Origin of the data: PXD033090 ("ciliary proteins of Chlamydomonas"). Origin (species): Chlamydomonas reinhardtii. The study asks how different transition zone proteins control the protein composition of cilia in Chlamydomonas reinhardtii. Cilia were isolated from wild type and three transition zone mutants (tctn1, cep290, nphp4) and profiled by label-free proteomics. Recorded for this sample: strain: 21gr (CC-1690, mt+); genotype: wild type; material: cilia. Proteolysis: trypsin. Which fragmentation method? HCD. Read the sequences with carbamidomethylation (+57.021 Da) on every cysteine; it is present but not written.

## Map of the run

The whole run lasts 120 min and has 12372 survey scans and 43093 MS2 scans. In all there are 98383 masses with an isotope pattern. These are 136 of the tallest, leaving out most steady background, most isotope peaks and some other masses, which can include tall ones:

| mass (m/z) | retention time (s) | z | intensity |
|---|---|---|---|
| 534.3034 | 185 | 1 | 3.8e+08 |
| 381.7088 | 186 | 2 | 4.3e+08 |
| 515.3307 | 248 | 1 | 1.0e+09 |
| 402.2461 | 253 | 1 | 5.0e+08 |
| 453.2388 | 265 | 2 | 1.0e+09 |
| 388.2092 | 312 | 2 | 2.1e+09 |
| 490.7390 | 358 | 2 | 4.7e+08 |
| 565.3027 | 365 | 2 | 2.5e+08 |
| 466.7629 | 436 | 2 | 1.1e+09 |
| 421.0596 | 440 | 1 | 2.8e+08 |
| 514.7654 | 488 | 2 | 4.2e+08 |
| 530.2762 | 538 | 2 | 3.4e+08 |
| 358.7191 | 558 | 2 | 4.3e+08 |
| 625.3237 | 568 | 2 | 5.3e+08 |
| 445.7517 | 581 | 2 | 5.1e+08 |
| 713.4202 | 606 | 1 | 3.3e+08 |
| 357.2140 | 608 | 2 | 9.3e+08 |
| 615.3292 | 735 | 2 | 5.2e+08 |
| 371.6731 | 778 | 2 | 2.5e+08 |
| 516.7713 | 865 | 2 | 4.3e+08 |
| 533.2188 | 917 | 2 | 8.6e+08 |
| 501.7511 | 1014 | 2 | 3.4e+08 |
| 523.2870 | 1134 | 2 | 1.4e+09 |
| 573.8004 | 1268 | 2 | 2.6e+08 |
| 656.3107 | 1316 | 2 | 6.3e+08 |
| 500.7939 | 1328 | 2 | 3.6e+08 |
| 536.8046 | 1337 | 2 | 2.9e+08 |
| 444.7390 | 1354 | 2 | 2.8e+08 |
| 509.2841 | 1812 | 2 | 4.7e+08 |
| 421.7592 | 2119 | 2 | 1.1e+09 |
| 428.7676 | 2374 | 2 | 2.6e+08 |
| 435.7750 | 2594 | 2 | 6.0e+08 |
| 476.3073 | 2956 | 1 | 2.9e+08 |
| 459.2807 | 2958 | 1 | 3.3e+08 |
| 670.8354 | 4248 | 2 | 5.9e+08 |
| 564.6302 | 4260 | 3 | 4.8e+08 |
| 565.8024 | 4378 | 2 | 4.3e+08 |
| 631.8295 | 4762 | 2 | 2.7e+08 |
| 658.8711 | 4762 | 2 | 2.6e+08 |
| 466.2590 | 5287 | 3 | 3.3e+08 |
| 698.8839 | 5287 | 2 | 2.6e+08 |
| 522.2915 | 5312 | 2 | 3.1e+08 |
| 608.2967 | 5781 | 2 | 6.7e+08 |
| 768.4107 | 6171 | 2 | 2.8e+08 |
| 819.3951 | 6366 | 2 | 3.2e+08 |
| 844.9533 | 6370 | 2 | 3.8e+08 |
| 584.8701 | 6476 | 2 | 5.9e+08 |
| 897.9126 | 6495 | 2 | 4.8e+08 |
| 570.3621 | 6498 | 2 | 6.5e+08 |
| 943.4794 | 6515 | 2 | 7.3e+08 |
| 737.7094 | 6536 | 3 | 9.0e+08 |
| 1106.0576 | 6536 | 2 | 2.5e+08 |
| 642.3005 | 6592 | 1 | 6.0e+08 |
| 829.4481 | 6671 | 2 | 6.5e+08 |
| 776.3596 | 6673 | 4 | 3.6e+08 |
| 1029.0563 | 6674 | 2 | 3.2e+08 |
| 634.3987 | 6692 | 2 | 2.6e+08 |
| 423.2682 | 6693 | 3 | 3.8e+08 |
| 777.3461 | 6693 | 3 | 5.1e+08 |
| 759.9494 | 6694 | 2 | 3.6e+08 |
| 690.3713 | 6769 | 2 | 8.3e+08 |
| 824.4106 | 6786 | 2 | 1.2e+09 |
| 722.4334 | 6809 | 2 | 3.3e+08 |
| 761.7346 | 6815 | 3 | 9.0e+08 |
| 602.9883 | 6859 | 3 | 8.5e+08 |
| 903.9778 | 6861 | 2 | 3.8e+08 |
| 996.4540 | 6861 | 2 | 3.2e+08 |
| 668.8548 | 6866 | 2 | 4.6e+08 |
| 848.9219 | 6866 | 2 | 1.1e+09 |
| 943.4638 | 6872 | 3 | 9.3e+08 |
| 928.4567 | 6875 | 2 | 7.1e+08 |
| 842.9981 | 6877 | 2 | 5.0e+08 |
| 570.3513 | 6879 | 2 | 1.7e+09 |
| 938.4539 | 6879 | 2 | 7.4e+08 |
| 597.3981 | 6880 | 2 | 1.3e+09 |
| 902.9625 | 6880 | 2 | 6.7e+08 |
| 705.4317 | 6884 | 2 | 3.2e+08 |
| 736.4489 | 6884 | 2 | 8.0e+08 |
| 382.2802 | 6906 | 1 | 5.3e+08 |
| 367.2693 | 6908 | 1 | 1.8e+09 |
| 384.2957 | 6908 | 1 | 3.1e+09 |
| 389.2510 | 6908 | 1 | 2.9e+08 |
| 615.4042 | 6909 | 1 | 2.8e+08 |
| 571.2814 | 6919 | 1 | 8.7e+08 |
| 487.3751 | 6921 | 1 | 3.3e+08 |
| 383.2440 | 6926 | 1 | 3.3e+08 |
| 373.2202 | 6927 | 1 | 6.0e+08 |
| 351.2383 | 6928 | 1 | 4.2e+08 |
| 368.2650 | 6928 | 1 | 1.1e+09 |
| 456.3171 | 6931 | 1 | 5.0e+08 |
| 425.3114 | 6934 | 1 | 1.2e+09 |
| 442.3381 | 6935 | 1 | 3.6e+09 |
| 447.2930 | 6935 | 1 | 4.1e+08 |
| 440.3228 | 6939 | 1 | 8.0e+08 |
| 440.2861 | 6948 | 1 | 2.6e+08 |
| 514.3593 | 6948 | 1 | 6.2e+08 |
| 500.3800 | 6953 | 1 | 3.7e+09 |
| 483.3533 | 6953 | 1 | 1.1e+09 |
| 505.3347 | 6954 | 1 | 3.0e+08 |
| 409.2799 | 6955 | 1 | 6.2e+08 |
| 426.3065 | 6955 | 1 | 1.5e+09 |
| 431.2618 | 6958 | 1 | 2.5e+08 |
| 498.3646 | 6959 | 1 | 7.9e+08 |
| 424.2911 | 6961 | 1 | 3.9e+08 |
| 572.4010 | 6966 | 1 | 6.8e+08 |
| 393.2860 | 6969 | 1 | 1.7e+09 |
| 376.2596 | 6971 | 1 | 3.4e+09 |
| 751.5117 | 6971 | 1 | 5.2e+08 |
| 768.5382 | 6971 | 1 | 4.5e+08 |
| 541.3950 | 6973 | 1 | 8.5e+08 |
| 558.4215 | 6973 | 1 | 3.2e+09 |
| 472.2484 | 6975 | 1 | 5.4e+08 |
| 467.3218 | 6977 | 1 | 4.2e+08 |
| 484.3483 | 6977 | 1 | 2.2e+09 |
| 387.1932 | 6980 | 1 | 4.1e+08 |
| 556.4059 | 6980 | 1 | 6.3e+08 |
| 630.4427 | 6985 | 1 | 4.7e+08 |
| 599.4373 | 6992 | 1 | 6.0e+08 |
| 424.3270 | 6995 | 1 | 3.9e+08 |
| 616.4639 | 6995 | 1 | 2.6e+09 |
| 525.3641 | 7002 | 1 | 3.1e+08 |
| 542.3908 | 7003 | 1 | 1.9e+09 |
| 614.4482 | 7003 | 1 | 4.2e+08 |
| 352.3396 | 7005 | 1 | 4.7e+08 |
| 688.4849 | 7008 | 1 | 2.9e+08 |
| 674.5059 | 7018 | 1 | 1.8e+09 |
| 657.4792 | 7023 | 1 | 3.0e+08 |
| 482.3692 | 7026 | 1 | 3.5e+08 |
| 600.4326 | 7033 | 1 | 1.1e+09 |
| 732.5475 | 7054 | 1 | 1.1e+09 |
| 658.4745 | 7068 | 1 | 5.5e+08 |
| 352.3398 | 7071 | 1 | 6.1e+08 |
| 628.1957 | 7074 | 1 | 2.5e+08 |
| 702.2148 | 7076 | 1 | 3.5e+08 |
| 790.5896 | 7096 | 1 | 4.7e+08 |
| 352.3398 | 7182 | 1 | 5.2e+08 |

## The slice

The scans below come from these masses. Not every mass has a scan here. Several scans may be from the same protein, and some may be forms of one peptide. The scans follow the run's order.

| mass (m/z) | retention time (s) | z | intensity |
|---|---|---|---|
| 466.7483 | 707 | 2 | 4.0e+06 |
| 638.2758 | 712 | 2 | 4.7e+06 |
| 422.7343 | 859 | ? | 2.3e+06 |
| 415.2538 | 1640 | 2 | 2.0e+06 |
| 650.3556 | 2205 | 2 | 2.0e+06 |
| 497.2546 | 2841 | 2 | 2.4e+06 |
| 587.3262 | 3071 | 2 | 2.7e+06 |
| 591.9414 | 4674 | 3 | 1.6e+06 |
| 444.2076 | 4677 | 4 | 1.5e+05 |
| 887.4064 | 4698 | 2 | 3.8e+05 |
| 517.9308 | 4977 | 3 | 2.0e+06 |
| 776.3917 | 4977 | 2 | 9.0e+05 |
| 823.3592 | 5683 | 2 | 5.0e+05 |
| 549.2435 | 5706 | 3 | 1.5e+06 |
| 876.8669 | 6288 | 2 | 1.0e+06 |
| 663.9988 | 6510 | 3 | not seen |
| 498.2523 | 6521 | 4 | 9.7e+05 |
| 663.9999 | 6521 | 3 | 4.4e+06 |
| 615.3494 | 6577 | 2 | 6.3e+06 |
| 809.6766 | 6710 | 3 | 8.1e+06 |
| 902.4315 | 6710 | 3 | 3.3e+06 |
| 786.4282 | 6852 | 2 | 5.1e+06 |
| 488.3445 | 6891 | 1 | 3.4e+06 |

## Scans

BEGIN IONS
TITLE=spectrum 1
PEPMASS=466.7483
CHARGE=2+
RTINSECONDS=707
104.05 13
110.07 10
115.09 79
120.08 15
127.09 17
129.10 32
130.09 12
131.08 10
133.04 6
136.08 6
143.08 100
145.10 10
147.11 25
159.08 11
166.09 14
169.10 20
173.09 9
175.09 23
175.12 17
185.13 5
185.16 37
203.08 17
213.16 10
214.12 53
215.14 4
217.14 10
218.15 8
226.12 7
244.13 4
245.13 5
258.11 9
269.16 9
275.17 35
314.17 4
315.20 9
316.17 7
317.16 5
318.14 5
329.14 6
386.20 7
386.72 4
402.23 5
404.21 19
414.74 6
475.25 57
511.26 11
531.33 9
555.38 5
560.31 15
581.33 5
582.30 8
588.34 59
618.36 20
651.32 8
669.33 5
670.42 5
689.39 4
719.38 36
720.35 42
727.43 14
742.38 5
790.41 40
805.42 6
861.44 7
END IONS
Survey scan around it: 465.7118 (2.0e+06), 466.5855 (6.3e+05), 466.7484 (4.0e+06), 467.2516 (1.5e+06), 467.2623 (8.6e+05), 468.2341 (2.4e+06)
First choice: AAAMIAEGAK
Confidence: 99%
Annotated peaks:
  104.05 immonium M
  115.09 a2
  129.10 y1-18
  130.09 y1-17
  143.08 b2
  147.11 y1
  175.09 int AM-28
  185.13 int IA
  203.08 int AM
  214.12 b3
  217.14 int MI-28
  218.15 y2
  245.13 int MI
  258.11 int AEG
  275.17 y3
  314.17 int IAE
  316.17 int AMI
  329.14 int AEGA
  386.20 y4-18
  404.21 y4
  475.25 y5
  588.34 y6
  719.38 y7
  790.41 y8
  861.44 y9

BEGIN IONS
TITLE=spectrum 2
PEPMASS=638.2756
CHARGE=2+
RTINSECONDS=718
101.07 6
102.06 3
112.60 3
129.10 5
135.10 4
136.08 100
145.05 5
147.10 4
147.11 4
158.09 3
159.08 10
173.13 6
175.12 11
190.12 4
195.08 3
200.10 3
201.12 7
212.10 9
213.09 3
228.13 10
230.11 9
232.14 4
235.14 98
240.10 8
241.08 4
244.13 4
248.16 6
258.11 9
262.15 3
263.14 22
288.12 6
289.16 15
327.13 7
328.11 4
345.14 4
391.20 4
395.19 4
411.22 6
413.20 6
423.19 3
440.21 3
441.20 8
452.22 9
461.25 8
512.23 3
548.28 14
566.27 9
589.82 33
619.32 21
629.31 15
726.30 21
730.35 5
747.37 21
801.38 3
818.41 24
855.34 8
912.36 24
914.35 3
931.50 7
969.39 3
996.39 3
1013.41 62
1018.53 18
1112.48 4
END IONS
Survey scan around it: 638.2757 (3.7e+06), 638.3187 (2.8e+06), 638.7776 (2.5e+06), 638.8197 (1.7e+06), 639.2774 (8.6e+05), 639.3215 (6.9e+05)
First choice: YVTGECNYGGR
Confidence: 99%
Annotated peaks:
  102.06 immonium E
  136.08 immonium Y
  158.09 y1-17
  159.08 int TG
  173.13 int VT-28
  175.12 y1
  201.12 int VT
  232.14 y2
  235.14 a2
  263.14 b2
  288.12 int TGE
  289.16 y3
  452.22 y4
  566.27 y5
  726.30 y6
  855.34 y7
  912.36 y8
  969.39 b8-18
  996.39 y9-17
  1013.41 y9
  1112.48 y10
Probably mixed in: QESLAQASGAASR/2 at m/z 638.32, with b2 258.11, y2 262.15, b3 345.14, y5 461.25, y6 548.28, y7 619.32, y8 747.37, y9 818.41, y10 931.50, y11 1018.53

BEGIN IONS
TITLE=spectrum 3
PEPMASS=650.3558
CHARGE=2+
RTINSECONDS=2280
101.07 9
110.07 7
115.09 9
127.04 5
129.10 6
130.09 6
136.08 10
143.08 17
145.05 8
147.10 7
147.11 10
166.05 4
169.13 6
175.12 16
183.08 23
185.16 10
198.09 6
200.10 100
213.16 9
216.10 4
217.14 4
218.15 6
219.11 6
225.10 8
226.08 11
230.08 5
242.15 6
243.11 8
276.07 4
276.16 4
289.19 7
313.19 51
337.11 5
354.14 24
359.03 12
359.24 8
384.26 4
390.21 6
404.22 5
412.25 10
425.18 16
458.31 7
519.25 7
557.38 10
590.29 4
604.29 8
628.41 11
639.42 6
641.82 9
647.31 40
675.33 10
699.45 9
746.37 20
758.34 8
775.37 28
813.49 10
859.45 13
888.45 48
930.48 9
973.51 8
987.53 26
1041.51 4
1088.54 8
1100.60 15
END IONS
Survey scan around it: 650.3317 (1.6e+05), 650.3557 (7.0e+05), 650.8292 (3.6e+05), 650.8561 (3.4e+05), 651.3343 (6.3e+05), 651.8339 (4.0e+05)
First choice: AQLVLQGAENTR
Confidence: 99%
Annotated peaks:
  101.07 immonium Q
  175.12 y1
  183.08 b2-17
  185.16 int LV-28
  198.09 int NT-18
  200.10 b2
  213.16 int LV
  216.10 int NT
  242.15 int QL
  276.16 y2
  313.19 b3
  384.26 a4
  390.21 y3
  412.25 b4
  519.25 y4
  590.29 y5
  647.31 y6
  758.34 y7-17
  775.37 y7
  888.45 y8
  987.53 y9
  1100.60 y10

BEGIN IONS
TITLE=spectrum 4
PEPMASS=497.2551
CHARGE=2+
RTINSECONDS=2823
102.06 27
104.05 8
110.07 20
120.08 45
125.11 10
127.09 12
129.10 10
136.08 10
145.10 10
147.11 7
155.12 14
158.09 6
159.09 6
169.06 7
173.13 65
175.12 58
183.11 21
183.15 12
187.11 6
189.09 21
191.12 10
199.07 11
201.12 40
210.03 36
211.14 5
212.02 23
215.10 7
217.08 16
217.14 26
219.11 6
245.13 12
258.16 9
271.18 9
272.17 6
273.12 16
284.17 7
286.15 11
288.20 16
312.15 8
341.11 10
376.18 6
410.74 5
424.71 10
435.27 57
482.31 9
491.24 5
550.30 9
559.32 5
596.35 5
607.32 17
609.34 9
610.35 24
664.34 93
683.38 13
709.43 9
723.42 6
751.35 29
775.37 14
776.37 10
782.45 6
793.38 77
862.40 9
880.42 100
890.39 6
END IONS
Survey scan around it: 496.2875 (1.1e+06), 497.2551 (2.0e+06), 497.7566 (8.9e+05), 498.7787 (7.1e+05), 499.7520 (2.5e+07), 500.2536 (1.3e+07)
First choice: LSEGGDFLR
Confidence: 99%
Annotated peaks:
  102.06 immonium E
  120.08 immonium F
  158.09 y1-17
  173.13 a2
  175.12 y1
  183.11 b2-18
  189.09 int SE-28
  199.07 int SE-18
  201.12 b2
  217.08 int SE
  271.18 y2-17
  288.20 y2
  312.15 b3-18
  435.27 y3
  550.30 y4
  607.32 y5
  664.34 y6
  775.37 y7-18
  793.38 y7
  862.40 y8-18
  880.42 y8

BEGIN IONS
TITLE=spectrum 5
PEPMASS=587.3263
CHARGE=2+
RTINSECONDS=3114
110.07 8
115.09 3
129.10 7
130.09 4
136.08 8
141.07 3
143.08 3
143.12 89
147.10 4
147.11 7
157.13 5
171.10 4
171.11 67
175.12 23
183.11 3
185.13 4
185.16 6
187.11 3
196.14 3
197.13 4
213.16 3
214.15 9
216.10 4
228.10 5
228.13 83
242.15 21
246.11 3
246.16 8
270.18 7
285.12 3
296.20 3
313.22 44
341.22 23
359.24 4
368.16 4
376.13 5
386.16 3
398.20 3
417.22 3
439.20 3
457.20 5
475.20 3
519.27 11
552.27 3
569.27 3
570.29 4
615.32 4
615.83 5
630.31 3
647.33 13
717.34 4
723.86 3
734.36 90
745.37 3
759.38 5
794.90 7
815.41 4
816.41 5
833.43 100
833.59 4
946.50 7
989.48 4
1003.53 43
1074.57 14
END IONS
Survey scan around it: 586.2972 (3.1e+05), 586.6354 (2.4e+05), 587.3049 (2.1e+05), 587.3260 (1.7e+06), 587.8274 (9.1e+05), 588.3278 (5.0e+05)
First choice: VAGIVSQCLAR
Confidence: 99%
Annotated peaks:
  143.12 a2
  157.13 int LA-28
  171.11 b2
  175.12 y1
  185.13 int LA
  185.16 int IV-28
  187.11 int VS
  213.16 int IV
  216.10 int SQ
  228.13 b3
  242.15 int AGI
  246.16 y2
  270.18 int GIV
  313.22 a4
  341.22 b4
  359.24 y3
  376.13 int SQC
  417.22 y7(2+)
  519.27 y4
  630.31 y5-17
  647.33 y5
  717.34 y6-17
  734.36 y6
  815.41 b8
  816.41 y7-17
  833.43 y7
  946.50 y8
  1003.53 y9
  1074.57 y10

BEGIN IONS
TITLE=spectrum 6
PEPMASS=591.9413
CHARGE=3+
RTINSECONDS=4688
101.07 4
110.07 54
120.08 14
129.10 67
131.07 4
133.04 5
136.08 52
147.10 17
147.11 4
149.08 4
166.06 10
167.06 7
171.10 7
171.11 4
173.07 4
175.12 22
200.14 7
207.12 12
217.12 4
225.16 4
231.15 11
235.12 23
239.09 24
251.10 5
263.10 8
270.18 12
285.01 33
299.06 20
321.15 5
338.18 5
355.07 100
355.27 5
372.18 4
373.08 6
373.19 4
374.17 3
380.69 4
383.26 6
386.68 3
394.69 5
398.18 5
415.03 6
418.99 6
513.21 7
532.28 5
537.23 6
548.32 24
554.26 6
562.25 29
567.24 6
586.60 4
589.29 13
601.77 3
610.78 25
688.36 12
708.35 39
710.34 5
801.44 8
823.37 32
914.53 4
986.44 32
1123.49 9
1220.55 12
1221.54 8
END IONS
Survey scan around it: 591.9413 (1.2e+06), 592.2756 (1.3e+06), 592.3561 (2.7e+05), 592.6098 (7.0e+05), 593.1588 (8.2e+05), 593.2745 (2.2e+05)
First choice: KFDYPHYDCPLYR
Confidence: 99%
Annotated peaks:
  110.07 immonium H
  120.08 immonium F
  133.04 immonium C(cam)
  136.08 immonium Y
  175.12 y1
  207.12 int PH-28
  235.12 int PH
  263.10 int FD
  321.15 y2-17
  338.18 y2
  373.19 b3-18
  374.17 b3-17
  394.69 b6(2+)
  398.18 int YPH
  513.21 int DYPH
  537.23 b4-17
  548.32 y4
  554.26 b4
  562.25 y8(2+)
  601.77 y9-18(2+)
  610.78 y9(2+)
  708.35 y5
  823.37 y6
  986.44 y7
  1123.49 y8
  1220.55 y9

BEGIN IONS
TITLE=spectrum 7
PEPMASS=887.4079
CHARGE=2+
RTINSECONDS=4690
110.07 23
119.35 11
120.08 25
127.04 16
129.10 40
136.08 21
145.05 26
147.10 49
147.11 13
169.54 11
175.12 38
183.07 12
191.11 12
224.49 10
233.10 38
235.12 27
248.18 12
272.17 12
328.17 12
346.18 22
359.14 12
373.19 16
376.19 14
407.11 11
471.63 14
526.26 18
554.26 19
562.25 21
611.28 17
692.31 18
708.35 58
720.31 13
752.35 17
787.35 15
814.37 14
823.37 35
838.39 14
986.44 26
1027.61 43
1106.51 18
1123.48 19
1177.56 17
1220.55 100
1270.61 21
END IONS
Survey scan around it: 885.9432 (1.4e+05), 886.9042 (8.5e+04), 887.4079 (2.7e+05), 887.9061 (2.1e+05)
Same neutral mass as scan 6, at another charge and at about the same time. The peaks in common include that scan's b4, y1, y5, y6, y7, y8, y8(2+) and y9.
First choice: KFDYPHYDCPLYR
Confidence: 99%
Annotated peaks:
  110.07 immonium H
  120.08 immonium F
  136.08 immonium Y
  175.12 y1
  235.12 int PH
  248.18 a2
  373.19 b3-18
  526.26 a4
  554.26 b4
  562.25 y8(2+)
  692.31 y10(2+)
  708.35 y5
  814.37 y12-18(2+)
  823.37 y6
  986.44 y7
  1123.48 y8
  1220.55 y9

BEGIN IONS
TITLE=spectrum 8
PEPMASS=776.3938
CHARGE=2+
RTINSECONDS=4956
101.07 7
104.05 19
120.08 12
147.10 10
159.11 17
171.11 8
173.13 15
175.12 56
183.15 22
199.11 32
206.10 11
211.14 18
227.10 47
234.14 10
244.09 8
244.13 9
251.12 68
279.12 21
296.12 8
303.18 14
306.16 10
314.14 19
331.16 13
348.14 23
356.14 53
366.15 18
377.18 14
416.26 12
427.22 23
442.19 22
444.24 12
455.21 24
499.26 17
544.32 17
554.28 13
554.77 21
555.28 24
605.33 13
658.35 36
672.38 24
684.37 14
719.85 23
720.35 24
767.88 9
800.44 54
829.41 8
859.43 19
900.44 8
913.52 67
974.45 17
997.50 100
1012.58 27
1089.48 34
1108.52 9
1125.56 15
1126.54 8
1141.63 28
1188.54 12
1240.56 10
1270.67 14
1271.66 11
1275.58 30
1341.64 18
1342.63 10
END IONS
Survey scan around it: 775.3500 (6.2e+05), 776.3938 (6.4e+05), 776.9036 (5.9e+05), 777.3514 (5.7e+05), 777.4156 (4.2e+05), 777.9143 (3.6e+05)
First choice: LPTDQPASHWIMR
Confidence: 99%
Annotated peaks:
  101.07 immonium Q
  104.05 immonium M
  175.12 y1
  183.15 a2
  211.14 b2
  296.12 int PTD-18
  306.16 y2
  314.14 int PTD
  427.22 b4
  442.19 int PTDQ
  499.26 y8(2+)
  554.28 y9-18(2+)
  554.77 y9-17(2+)
  555.28 b5
  605.33 y4
  719.85 y12(2+)
  720.35 y12(2+)+i
  767.88 prec-17(2+)
  829.41 y6
  900.44 y7
  997.50 y8
  1108.52 y9-17
  1125.56 y9
  1341.64 y11
Probably mixed in: GGAPEEVLQQQLQR/2 at m/z 776.91, with y2 303.18, y3 416.26, y4 544.32, y5 672.38, y6 800.44, y7 913.52, y8 1012.58, y9 1141.63, y10 1270.67

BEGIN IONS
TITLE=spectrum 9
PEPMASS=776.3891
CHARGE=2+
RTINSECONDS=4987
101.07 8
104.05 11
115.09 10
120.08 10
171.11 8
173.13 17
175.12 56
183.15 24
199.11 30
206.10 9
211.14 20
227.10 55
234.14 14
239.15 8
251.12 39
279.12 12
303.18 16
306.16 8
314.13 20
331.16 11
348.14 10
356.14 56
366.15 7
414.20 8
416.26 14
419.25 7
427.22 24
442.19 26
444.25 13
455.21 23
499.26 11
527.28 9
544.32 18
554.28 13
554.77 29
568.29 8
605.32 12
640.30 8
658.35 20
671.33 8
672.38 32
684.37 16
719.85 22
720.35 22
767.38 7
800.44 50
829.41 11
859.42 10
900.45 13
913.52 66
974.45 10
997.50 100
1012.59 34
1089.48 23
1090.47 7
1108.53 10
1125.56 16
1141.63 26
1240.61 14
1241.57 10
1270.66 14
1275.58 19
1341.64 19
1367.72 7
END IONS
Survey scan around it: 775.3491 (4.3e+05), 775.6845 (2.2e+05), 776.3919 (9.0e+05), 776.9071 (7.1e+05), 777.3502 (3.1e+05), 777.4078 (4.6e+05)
The same precursor as scan 8. The peaks in common include that scan's y4, y6, y7, y8, y8(2+), y9, y11 and y12(2+).
First choice: LPTDQPASHWIMR
Confidence: 99%
Annotated peaks:
  101.07 immonium Q
  104.05 immonium M
  175.12 y1
  183.15 a2
  211.14 b2
  306.16 y2
  314.13 int PTD
  419.25 y3
  427.22 b4
  442.19 int PTDQ
  499.26 y8(2+)
  554.28 y9-18(2+)
  554.77 y9-17(2+)
  605.32 y4
  671.33 y11(2+)
  719.85 y12(2+)
  720.35 y12(2+)+i
  767.38 prec-18(2+)
  829.41 y6
  900.45 y7
  997.50 y8
  1108.53 y9-17
  1125.56 y9
  1240.61 y10
  1341.64 y11
Probably mixed in: GGAPEEVLQQQLQR/2 at m/z 776.91, with y2 303.18, y3 416.26, y4 544.32, b7 640.30, y5 672.38, y6 800.44, y7 913.52, y8 1012.59, y9 1141.63

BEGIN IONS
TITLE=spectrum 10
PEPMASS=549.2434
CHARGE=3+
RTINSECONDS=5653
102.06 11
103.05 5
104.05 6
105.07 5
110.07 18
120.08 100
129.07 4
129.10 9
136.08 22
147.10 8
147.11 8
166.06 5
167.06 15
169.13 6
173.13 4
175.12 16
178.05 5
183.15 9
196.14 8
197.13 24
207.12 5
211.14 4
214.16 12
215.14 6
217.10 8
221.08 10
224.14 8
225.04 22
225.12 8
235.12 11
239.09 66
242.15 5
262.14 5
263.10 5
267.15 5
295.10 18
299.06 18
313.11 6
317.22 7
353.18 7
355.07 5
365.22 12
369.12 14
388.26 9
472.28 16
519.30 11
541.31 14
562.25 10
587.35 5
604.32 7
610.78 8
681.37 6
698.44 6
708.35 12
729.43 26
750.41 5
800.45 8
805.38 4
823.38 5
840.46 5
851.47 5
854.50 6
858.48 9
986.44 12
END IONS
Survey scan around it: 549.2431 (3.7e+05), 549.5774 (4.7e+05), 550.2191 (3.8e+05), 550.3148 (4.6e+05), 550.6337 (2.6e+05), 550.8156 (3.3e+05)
Compared with scan 7, the neutral mass is about 128.09 Da lighter. Recurring here: scan 7's y1, y5, y6, y7 and y8(2+).
First choice: FDYPHYDCPLYR
Confidence: 99%
Annotated peaks:
  110.07 immonium H
  120.08 immonium F
  136.08 immonium Y
  175.12 y1
  263.10 b2
  562.25 y8(2+)
  610.78 y9(2+)
  708.35 y5
  823.38 y6
  986.44 y7

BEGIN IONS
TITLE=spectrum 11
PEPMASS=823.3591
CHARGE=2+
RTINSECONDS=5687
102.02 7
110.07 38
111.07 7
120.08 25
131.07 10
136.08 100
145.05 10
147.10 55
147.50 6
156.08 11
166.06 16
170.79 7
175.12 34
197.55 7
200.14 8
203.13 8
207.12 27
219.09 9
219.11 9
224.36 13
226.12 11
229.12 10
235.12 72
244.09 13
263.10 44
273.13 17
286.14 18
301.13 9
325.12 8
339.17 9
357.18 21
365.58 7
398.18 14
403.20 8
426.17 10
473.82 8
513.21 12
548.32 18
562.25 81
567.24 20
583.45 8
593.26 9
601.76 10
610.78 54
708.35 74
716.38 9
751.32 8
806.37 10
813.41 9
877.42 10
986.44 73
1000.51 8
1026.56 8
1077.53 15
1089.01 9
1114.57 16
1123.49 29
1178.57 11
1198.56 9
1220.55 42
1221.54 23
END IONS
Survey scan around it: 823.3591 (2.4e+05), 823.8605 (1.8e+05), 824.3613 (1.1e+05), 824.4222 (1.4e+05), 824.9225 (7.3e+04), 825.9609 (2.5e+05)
Same neutral mass as scan 10, in a different charge state. Shared peaks include scan 10's b2, y1, y5, y7, y8(2+) and y9(2+).
First choice: FDYPHYDCPLYR
Confidence: 99%
Annotated peaks:
  110.07 immonium H
  120.08 immonium F
  136.08 immonium Y
  175.12 y1
  207.12 int PH-28
  235.12 int PH
  263.10 b2
  273.13 int HY-28
  301.13 int HY
  398.18 int YPH
  426.17 b3
  513.21 int DYPH
  548.32 y4
  562.25 y8(2+)
  610.78 y9(2+)
  708.35 y5
  986.44 y7
  1220.55 y9

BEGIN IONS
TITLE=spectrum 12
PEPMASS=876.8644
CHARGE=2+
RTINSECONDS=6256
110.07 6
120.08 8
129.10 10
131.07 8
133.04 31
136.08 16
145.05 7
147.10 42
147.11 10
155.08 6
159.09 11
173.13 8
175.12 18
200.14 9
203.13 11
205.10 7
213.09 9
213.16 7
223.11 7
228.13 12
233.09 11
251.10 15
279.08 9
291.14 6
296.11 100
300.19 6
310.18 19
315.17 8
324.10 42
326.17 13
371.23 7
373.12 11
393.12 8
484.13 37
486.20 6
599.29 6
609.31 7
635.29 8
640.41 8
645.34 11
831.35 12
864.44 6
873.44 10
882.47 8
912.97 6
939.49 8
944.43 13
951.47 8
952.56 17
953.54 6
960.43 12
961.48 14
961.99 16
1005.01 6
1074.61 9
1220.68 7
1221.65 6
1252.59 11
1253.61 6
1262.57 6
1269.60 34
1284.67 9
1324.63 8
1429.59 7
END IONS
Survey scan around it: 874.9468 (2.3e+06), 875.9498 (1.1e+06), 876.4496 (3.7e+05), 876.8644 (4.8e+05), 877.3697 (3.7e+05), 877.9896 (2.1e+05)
First choice: CYCPDIINYEDYK
Confidence: 99%
Annotated peaks:
  129.10 y1-18
  133.04 a1
  136.08 immonium Y
  147.11 y1
  200.14 int IN-28
  213.09 int PD
  228.13 int IN
  296.11 a2
  310.18 y2
  324.10 b2
  326.17 int PDI
  373.12 int CPD
  484.13 b3
  486.20 int CPDI
  635.29 y10(2+)
  831.35 y6
  944.43 y7
  1252.59 y10-17
  1269.60 y10

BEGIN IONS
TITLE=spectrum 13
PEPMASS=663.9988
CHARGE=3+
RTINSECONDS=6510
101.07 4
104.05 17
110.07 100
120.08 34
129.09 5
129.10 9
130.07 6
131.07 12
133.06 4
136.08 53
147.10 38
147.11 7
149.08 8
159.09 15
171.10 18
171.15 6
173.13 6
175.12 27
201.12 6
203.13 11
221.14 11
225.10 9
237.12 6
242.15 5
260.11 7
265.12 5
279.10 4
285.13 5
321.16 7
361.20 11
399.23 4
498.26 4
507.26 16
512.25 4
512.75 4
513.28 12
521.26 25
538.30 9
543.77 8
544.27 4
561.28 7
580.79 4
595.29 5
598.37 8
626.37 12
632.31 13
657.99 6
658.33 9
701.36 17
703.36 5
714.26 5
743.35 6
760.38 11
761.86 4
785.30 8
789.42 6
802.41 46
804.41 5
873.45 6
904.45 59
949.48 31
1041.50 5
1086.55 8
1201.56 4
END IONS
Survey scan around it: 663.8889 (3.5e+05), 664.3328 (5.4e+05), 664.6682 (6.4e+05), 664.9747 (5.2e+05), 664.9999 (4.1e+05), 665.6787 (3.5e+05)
First choice: RLENIYDHFTYSLYR
Confidence: 99%
Annotated peaks:
  110.07 immonium H
  120.08 immonium F
  136.08 immonium Y
  173.13 int SL-28
  175.12 y1
  201.12 int SL
  237.12 int TY-28
  265.12 int TY
  279.10 int YD
  285.13 int HF
  321.16 y2-17
  399.23 b3
  512.25 b8-18(2+)
  512.75 b8-17(2+)
  513.28 b4
  521.26 b8(2+)
  538.30 y4
  543.77 y8(2+)
  598.37 a5
  626.37 b5
  657.99 prec-18(3+)
  658.33 prec-17(3+)
  701.36 y5
  761.86 b12-17(2+)
  789.42 b6
  802.41 y6
  904.45 b7
  949.48 y7
  1041.50 b8
  1201.56 y9

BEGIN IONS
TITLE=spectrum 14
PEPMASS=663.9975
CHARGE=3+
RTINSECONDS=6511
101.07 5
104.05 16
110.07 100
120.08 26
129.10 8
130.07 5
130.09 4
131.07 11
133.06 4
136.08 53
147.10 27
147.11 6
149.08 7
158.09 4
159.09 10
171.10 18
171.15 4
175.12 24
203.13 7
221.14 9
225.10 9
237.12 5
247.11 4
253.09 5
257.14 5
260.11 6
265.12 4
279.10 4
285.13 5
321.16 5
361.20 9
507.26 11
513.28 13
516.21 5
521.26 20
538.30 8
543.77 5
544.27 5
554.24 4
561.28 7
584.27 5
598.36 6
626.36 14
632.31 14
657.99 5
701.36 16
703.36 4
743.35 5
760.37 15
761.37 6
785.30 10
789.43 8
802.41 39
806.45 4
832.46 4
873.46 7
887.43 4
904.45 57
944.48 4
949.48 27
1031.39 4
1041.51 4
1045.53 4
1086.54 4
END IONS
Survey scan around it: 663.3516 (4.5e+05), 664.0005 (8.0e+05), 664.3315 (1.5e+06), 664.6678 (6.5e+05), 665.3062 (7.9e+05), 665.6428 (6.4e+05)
Same precursor as scan 13 and at about the same time. The peaks in common include scan 13's b8, b8(2+), y1, y4, y5, y6, y7 and y8(2+).
First choice: RLENIYDHFTYSLYR
Confidence: 99%
Annotated peaks:
  110.07 immonium H
  120.08 immonium F
  136.08 immonium Y
  158.09 y1-17
  175.12 y1
  225.10 int DH-28
  247.11 int TY-18
  253.09 int DH
  257.14 b4(2+)
  265.12 int TY
  279.10 int YD
  285.13 int HF
  321.16 y2-17
  513.28 b4
  521.26 b8(2+)
  538.30 y4
  543.77 y8(2+)
  544.27 y8(2+)+i
  598.36 a5
  626.36 b5
  657.99 prec-18(3+)
  701.36 y5
  761.37 b12-18(2+)
  789.43 b6
  802.41 y6
  887.43 b7-17
  904.45 b7
  949.48 y7
  1041.51 b8
  1086.54 y8

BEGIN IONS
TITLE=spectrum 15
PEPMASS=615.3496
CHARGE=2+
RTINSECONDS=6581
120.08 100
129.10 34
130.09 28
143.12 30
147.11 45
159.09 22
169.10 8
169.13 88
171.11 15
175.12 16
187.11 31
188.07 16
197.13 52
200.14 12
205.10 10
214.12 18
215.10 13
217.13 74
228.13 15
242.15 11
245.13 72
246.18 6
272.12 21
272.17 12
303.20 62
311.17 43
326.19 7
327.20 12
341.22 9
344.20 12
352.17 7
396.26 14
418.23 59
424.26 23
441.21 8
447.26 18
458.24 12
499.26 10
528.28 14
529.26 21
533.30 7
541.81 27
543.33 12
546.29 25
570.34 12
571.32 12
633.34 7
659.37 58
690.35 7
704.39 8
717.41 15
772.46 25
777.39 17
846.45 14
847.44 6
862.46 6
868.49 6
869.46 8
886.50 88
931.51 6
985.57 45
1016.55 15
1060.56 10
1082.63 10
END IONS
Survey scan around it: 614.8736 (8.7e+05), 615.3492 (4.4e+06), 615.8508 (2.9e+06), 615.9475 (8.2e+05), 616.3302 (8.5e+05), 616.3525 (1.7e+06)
First choice: FPVNILQN[Deamidated]GVK
Confidence: 99%
Annotated peaks:
  120.08 immonium F
  129.10 y1-18
  130.09 y1-17
  147.11 y1
  169.13 int PV-28
  197.13 int PV
  200.14 int NI-28
  214.12 int VN
  217.13 a2
  228.13 int NI
  242.15 int LQ
  245.13 b2
  246.18 y2
  272.12 int N[Deamidated]GV
  303.20 y3
  311.17 int PVN
  326.19 b3-18
  327.20 int VNI
  341.22 int NIL
  344.20 b3
  418.23 y4
  424.26 int PVNI
  441.21 b4-17
  458.24 b4
  529.26 y5-17
  533.30 y10-17(2+)
  541.81 y10(2+)
  543.33 a5
  546.29 y5
  571.32 b5
  659.37 y6
  772.46 y7
  886.50 y8
  985.57 y9
  1082.63 y10

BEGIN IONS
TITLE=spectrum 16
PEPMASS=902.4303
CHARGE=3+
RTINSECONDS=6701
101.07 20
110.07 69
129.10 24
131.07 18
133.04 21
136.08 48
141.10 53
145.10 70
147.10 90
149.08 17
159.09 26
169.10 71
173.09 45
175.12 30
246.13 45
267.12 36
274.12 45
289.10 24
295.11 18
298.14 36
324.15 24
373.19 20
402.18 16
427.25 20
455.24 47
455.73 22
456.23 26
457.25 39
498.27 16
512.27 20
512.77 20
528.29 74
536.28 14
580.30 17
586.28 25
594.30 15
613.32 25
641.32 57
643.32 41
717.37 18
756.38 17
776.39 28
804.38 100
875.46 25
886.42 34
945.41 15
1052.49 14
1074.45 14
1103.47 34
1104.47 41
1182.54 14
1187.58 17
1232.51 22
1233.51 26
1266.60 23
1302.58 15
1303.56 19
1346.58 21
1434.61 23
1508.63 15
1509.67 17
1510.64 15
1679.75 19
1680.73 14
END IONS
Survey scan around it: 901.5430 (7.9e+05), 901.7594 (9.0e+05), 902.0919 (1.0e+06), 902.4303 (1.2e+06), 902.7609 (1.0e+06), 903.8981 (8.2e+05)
First choice: TAPAEGVYVHGLYLEGCGWDAGPQR picked at isotope +2
Confidence: 90%
Annotated peaks:
  101.07 immonium Q
  110.07 immonium H
  133.04 immonium C(cam)
  136.08 immonium Y
  145.10 a2
  159.09 immonium W
  173.09 b2
  175.12 y1
  298.14 int PAE
  457.25 y4
  528.29 y5
  643.32 y6
  886.42 y8
  1103.47 y10
  1104.47 y10+i
  1232.51 y11
  1233.51 y11+i

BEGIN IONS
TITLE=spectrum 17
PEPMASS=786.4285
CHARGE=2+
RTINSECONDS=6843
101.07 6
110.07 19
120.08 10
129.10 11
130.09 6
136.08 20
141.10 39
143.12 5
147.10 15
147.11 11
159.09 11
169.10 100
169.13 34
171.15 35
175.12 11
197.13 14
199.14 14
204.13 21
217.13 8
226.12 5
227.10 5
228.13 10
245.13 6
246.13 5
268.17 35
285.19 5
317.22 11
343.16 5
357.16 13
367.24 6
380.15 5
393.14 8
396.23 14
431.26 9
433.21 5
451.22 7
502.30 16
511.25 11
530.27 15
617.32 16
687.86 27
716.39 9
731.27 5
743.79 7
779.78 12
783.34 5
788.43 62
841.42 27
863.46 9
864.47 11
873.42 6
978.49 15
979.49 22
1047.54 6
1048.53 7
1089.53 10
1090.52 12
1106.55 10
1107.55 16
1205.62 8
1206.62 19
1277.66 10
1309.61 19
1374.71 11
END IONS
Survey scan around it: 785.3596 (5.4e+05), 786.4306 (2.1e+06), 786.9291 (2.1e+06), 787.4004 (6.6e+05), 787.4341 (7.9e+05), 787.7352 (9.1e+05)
First choice: VVPAVQDFVDANLGK
Confidence: 99%
Annotated peaks:
  101.07 immonium Q
  120.08 immonium F
  129.10 y1-18
  130.09 y1-17
  147.11 y1
  171.15 a2
  199.14 b2
  204.13 y2
  268.17 int VPA
  317.22 y3
  343.16 int VQD
  367.24 b4
  396.23 int PAVQ
  431.26 y4
  433.21 int FVDA
  502.30 y5
  511.25 int PAVQD
  617.32 y6
  716.39 y7
  863.46 y8
  978.49 y9
  1089.53 y10-17
  1090.52 y10-17+i
  1106.55 y10
  1205.62 y11

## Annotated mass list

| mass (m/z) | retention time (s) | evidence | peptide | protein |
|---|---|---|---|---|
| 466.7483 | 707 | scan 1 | AAAMIAEGAK | AAA+ ATPase domain-containing protein (A0A2K3CUR8) |
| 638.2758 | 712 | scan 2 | YVTGECNYGGR | AAA+ ATPase domain-containing protein (A0A2K3CUR8) |
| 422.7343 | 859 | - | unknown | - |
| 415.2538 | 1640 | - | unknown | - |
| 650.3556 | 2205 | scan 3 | AQLVLQGAENTR | AAA+ ATPase domain-containing protein (A0A2K3CUR8) |
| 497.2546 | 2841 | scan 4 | LSEGGDFLR | AAA+ ATPase domain-containing protein (A0A2K3CUR8) |
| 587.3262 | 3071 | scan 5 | VAGIVSQCLAR | AAA+ ATPase domain-containing protein (A0A2K3CUR8) |
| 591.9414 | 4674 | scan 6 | KFDYPHYDCPLYR | AAA+ ATPase domain-containing protein (A0A2K3CUR8) |
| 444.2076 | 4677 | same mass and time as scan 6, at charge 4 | KFDYPHYDCPLYR | AAA+ ATPase domain-containing protein (A0A2K3CUR8) |
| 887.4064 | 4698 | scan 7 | KFDYPHYDCPLYR | AAA+ ATPase domain-containing protein (A0A2K3CUR8) |
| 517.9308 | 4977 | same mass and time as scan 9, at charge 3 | LPTDQPASHWIMR | AAA+ ATPase domain-containing protein (A0A2K3CUR8) |
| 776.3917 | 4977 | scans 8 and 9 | LPTDQPASHWIMR | AAA+ ATPase domain-containing protein (A0A2K3CUR8) |
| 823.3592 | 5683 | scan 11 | FDYPHYDCPLYR | AAA+ ATPase domain-containing protein (A0A2K3CUR8) |
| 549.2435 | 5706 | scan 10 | FDYPHYDCPLYR | AAA+ ATPase domain-containing protein (A0A2K3CUR8) |
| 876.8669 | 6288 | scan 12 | CYCPDIINYEDYK | AAA+ ATPase domain-containing protein (A0A2K3CUR8) |
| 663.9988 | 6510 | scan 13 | RLENIYDHFTYSLYR | AAA+ ATPase domain-containing protein (A0A2K3CUR8) |
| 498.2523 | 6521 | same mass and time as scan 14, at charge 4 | RLENIYDHFTYSLYR | AAA+ ATPase domain-containing protein (A0A2K3CUR8) |
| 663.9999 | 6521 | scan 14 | RLENIYDHFTYSLYR | AAA+ ATPase domain-containing protein (A0A2K3CUR8) |
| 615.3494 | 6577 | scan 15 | FPVNILQN[Deamidated]GVK | AAA+ ATPase domain-containing protein (A0A2K3CUR8) |
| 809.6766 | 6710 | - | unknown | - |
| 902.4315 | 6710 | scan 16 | TAPAEGVYVHGLYLEGCGWDAGPQR picked at isotope +2 | AAA+ ATPase domain-containing protein (A0A2K3CUR8) |
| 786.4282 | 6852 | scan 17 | VVPAVQDFVDANLGK | AAA+ ATPase domain-containing protein (A0A2K3CUR8) |
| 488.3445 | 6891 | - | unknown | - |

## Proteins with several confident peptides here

- Scans 1, 2, 3, 4, 5, 6, 7, 8, 9, 10, 11, 12, 13, 14, 15, 16 and 17: 13 peptides of AAA+ ATPase domain-containing protein (CHLRE_16g685450v5, A0A2K3CUR8). These scans cover residues 3187-3195, 3304-3315, 3427-3441, 3566-3580, 3643-3652, 3700-3710, 3811-3821, 3838-3850, 3932-3942, 4102-4126, 4152-4164 and 4187-4199 of its 4209 residues.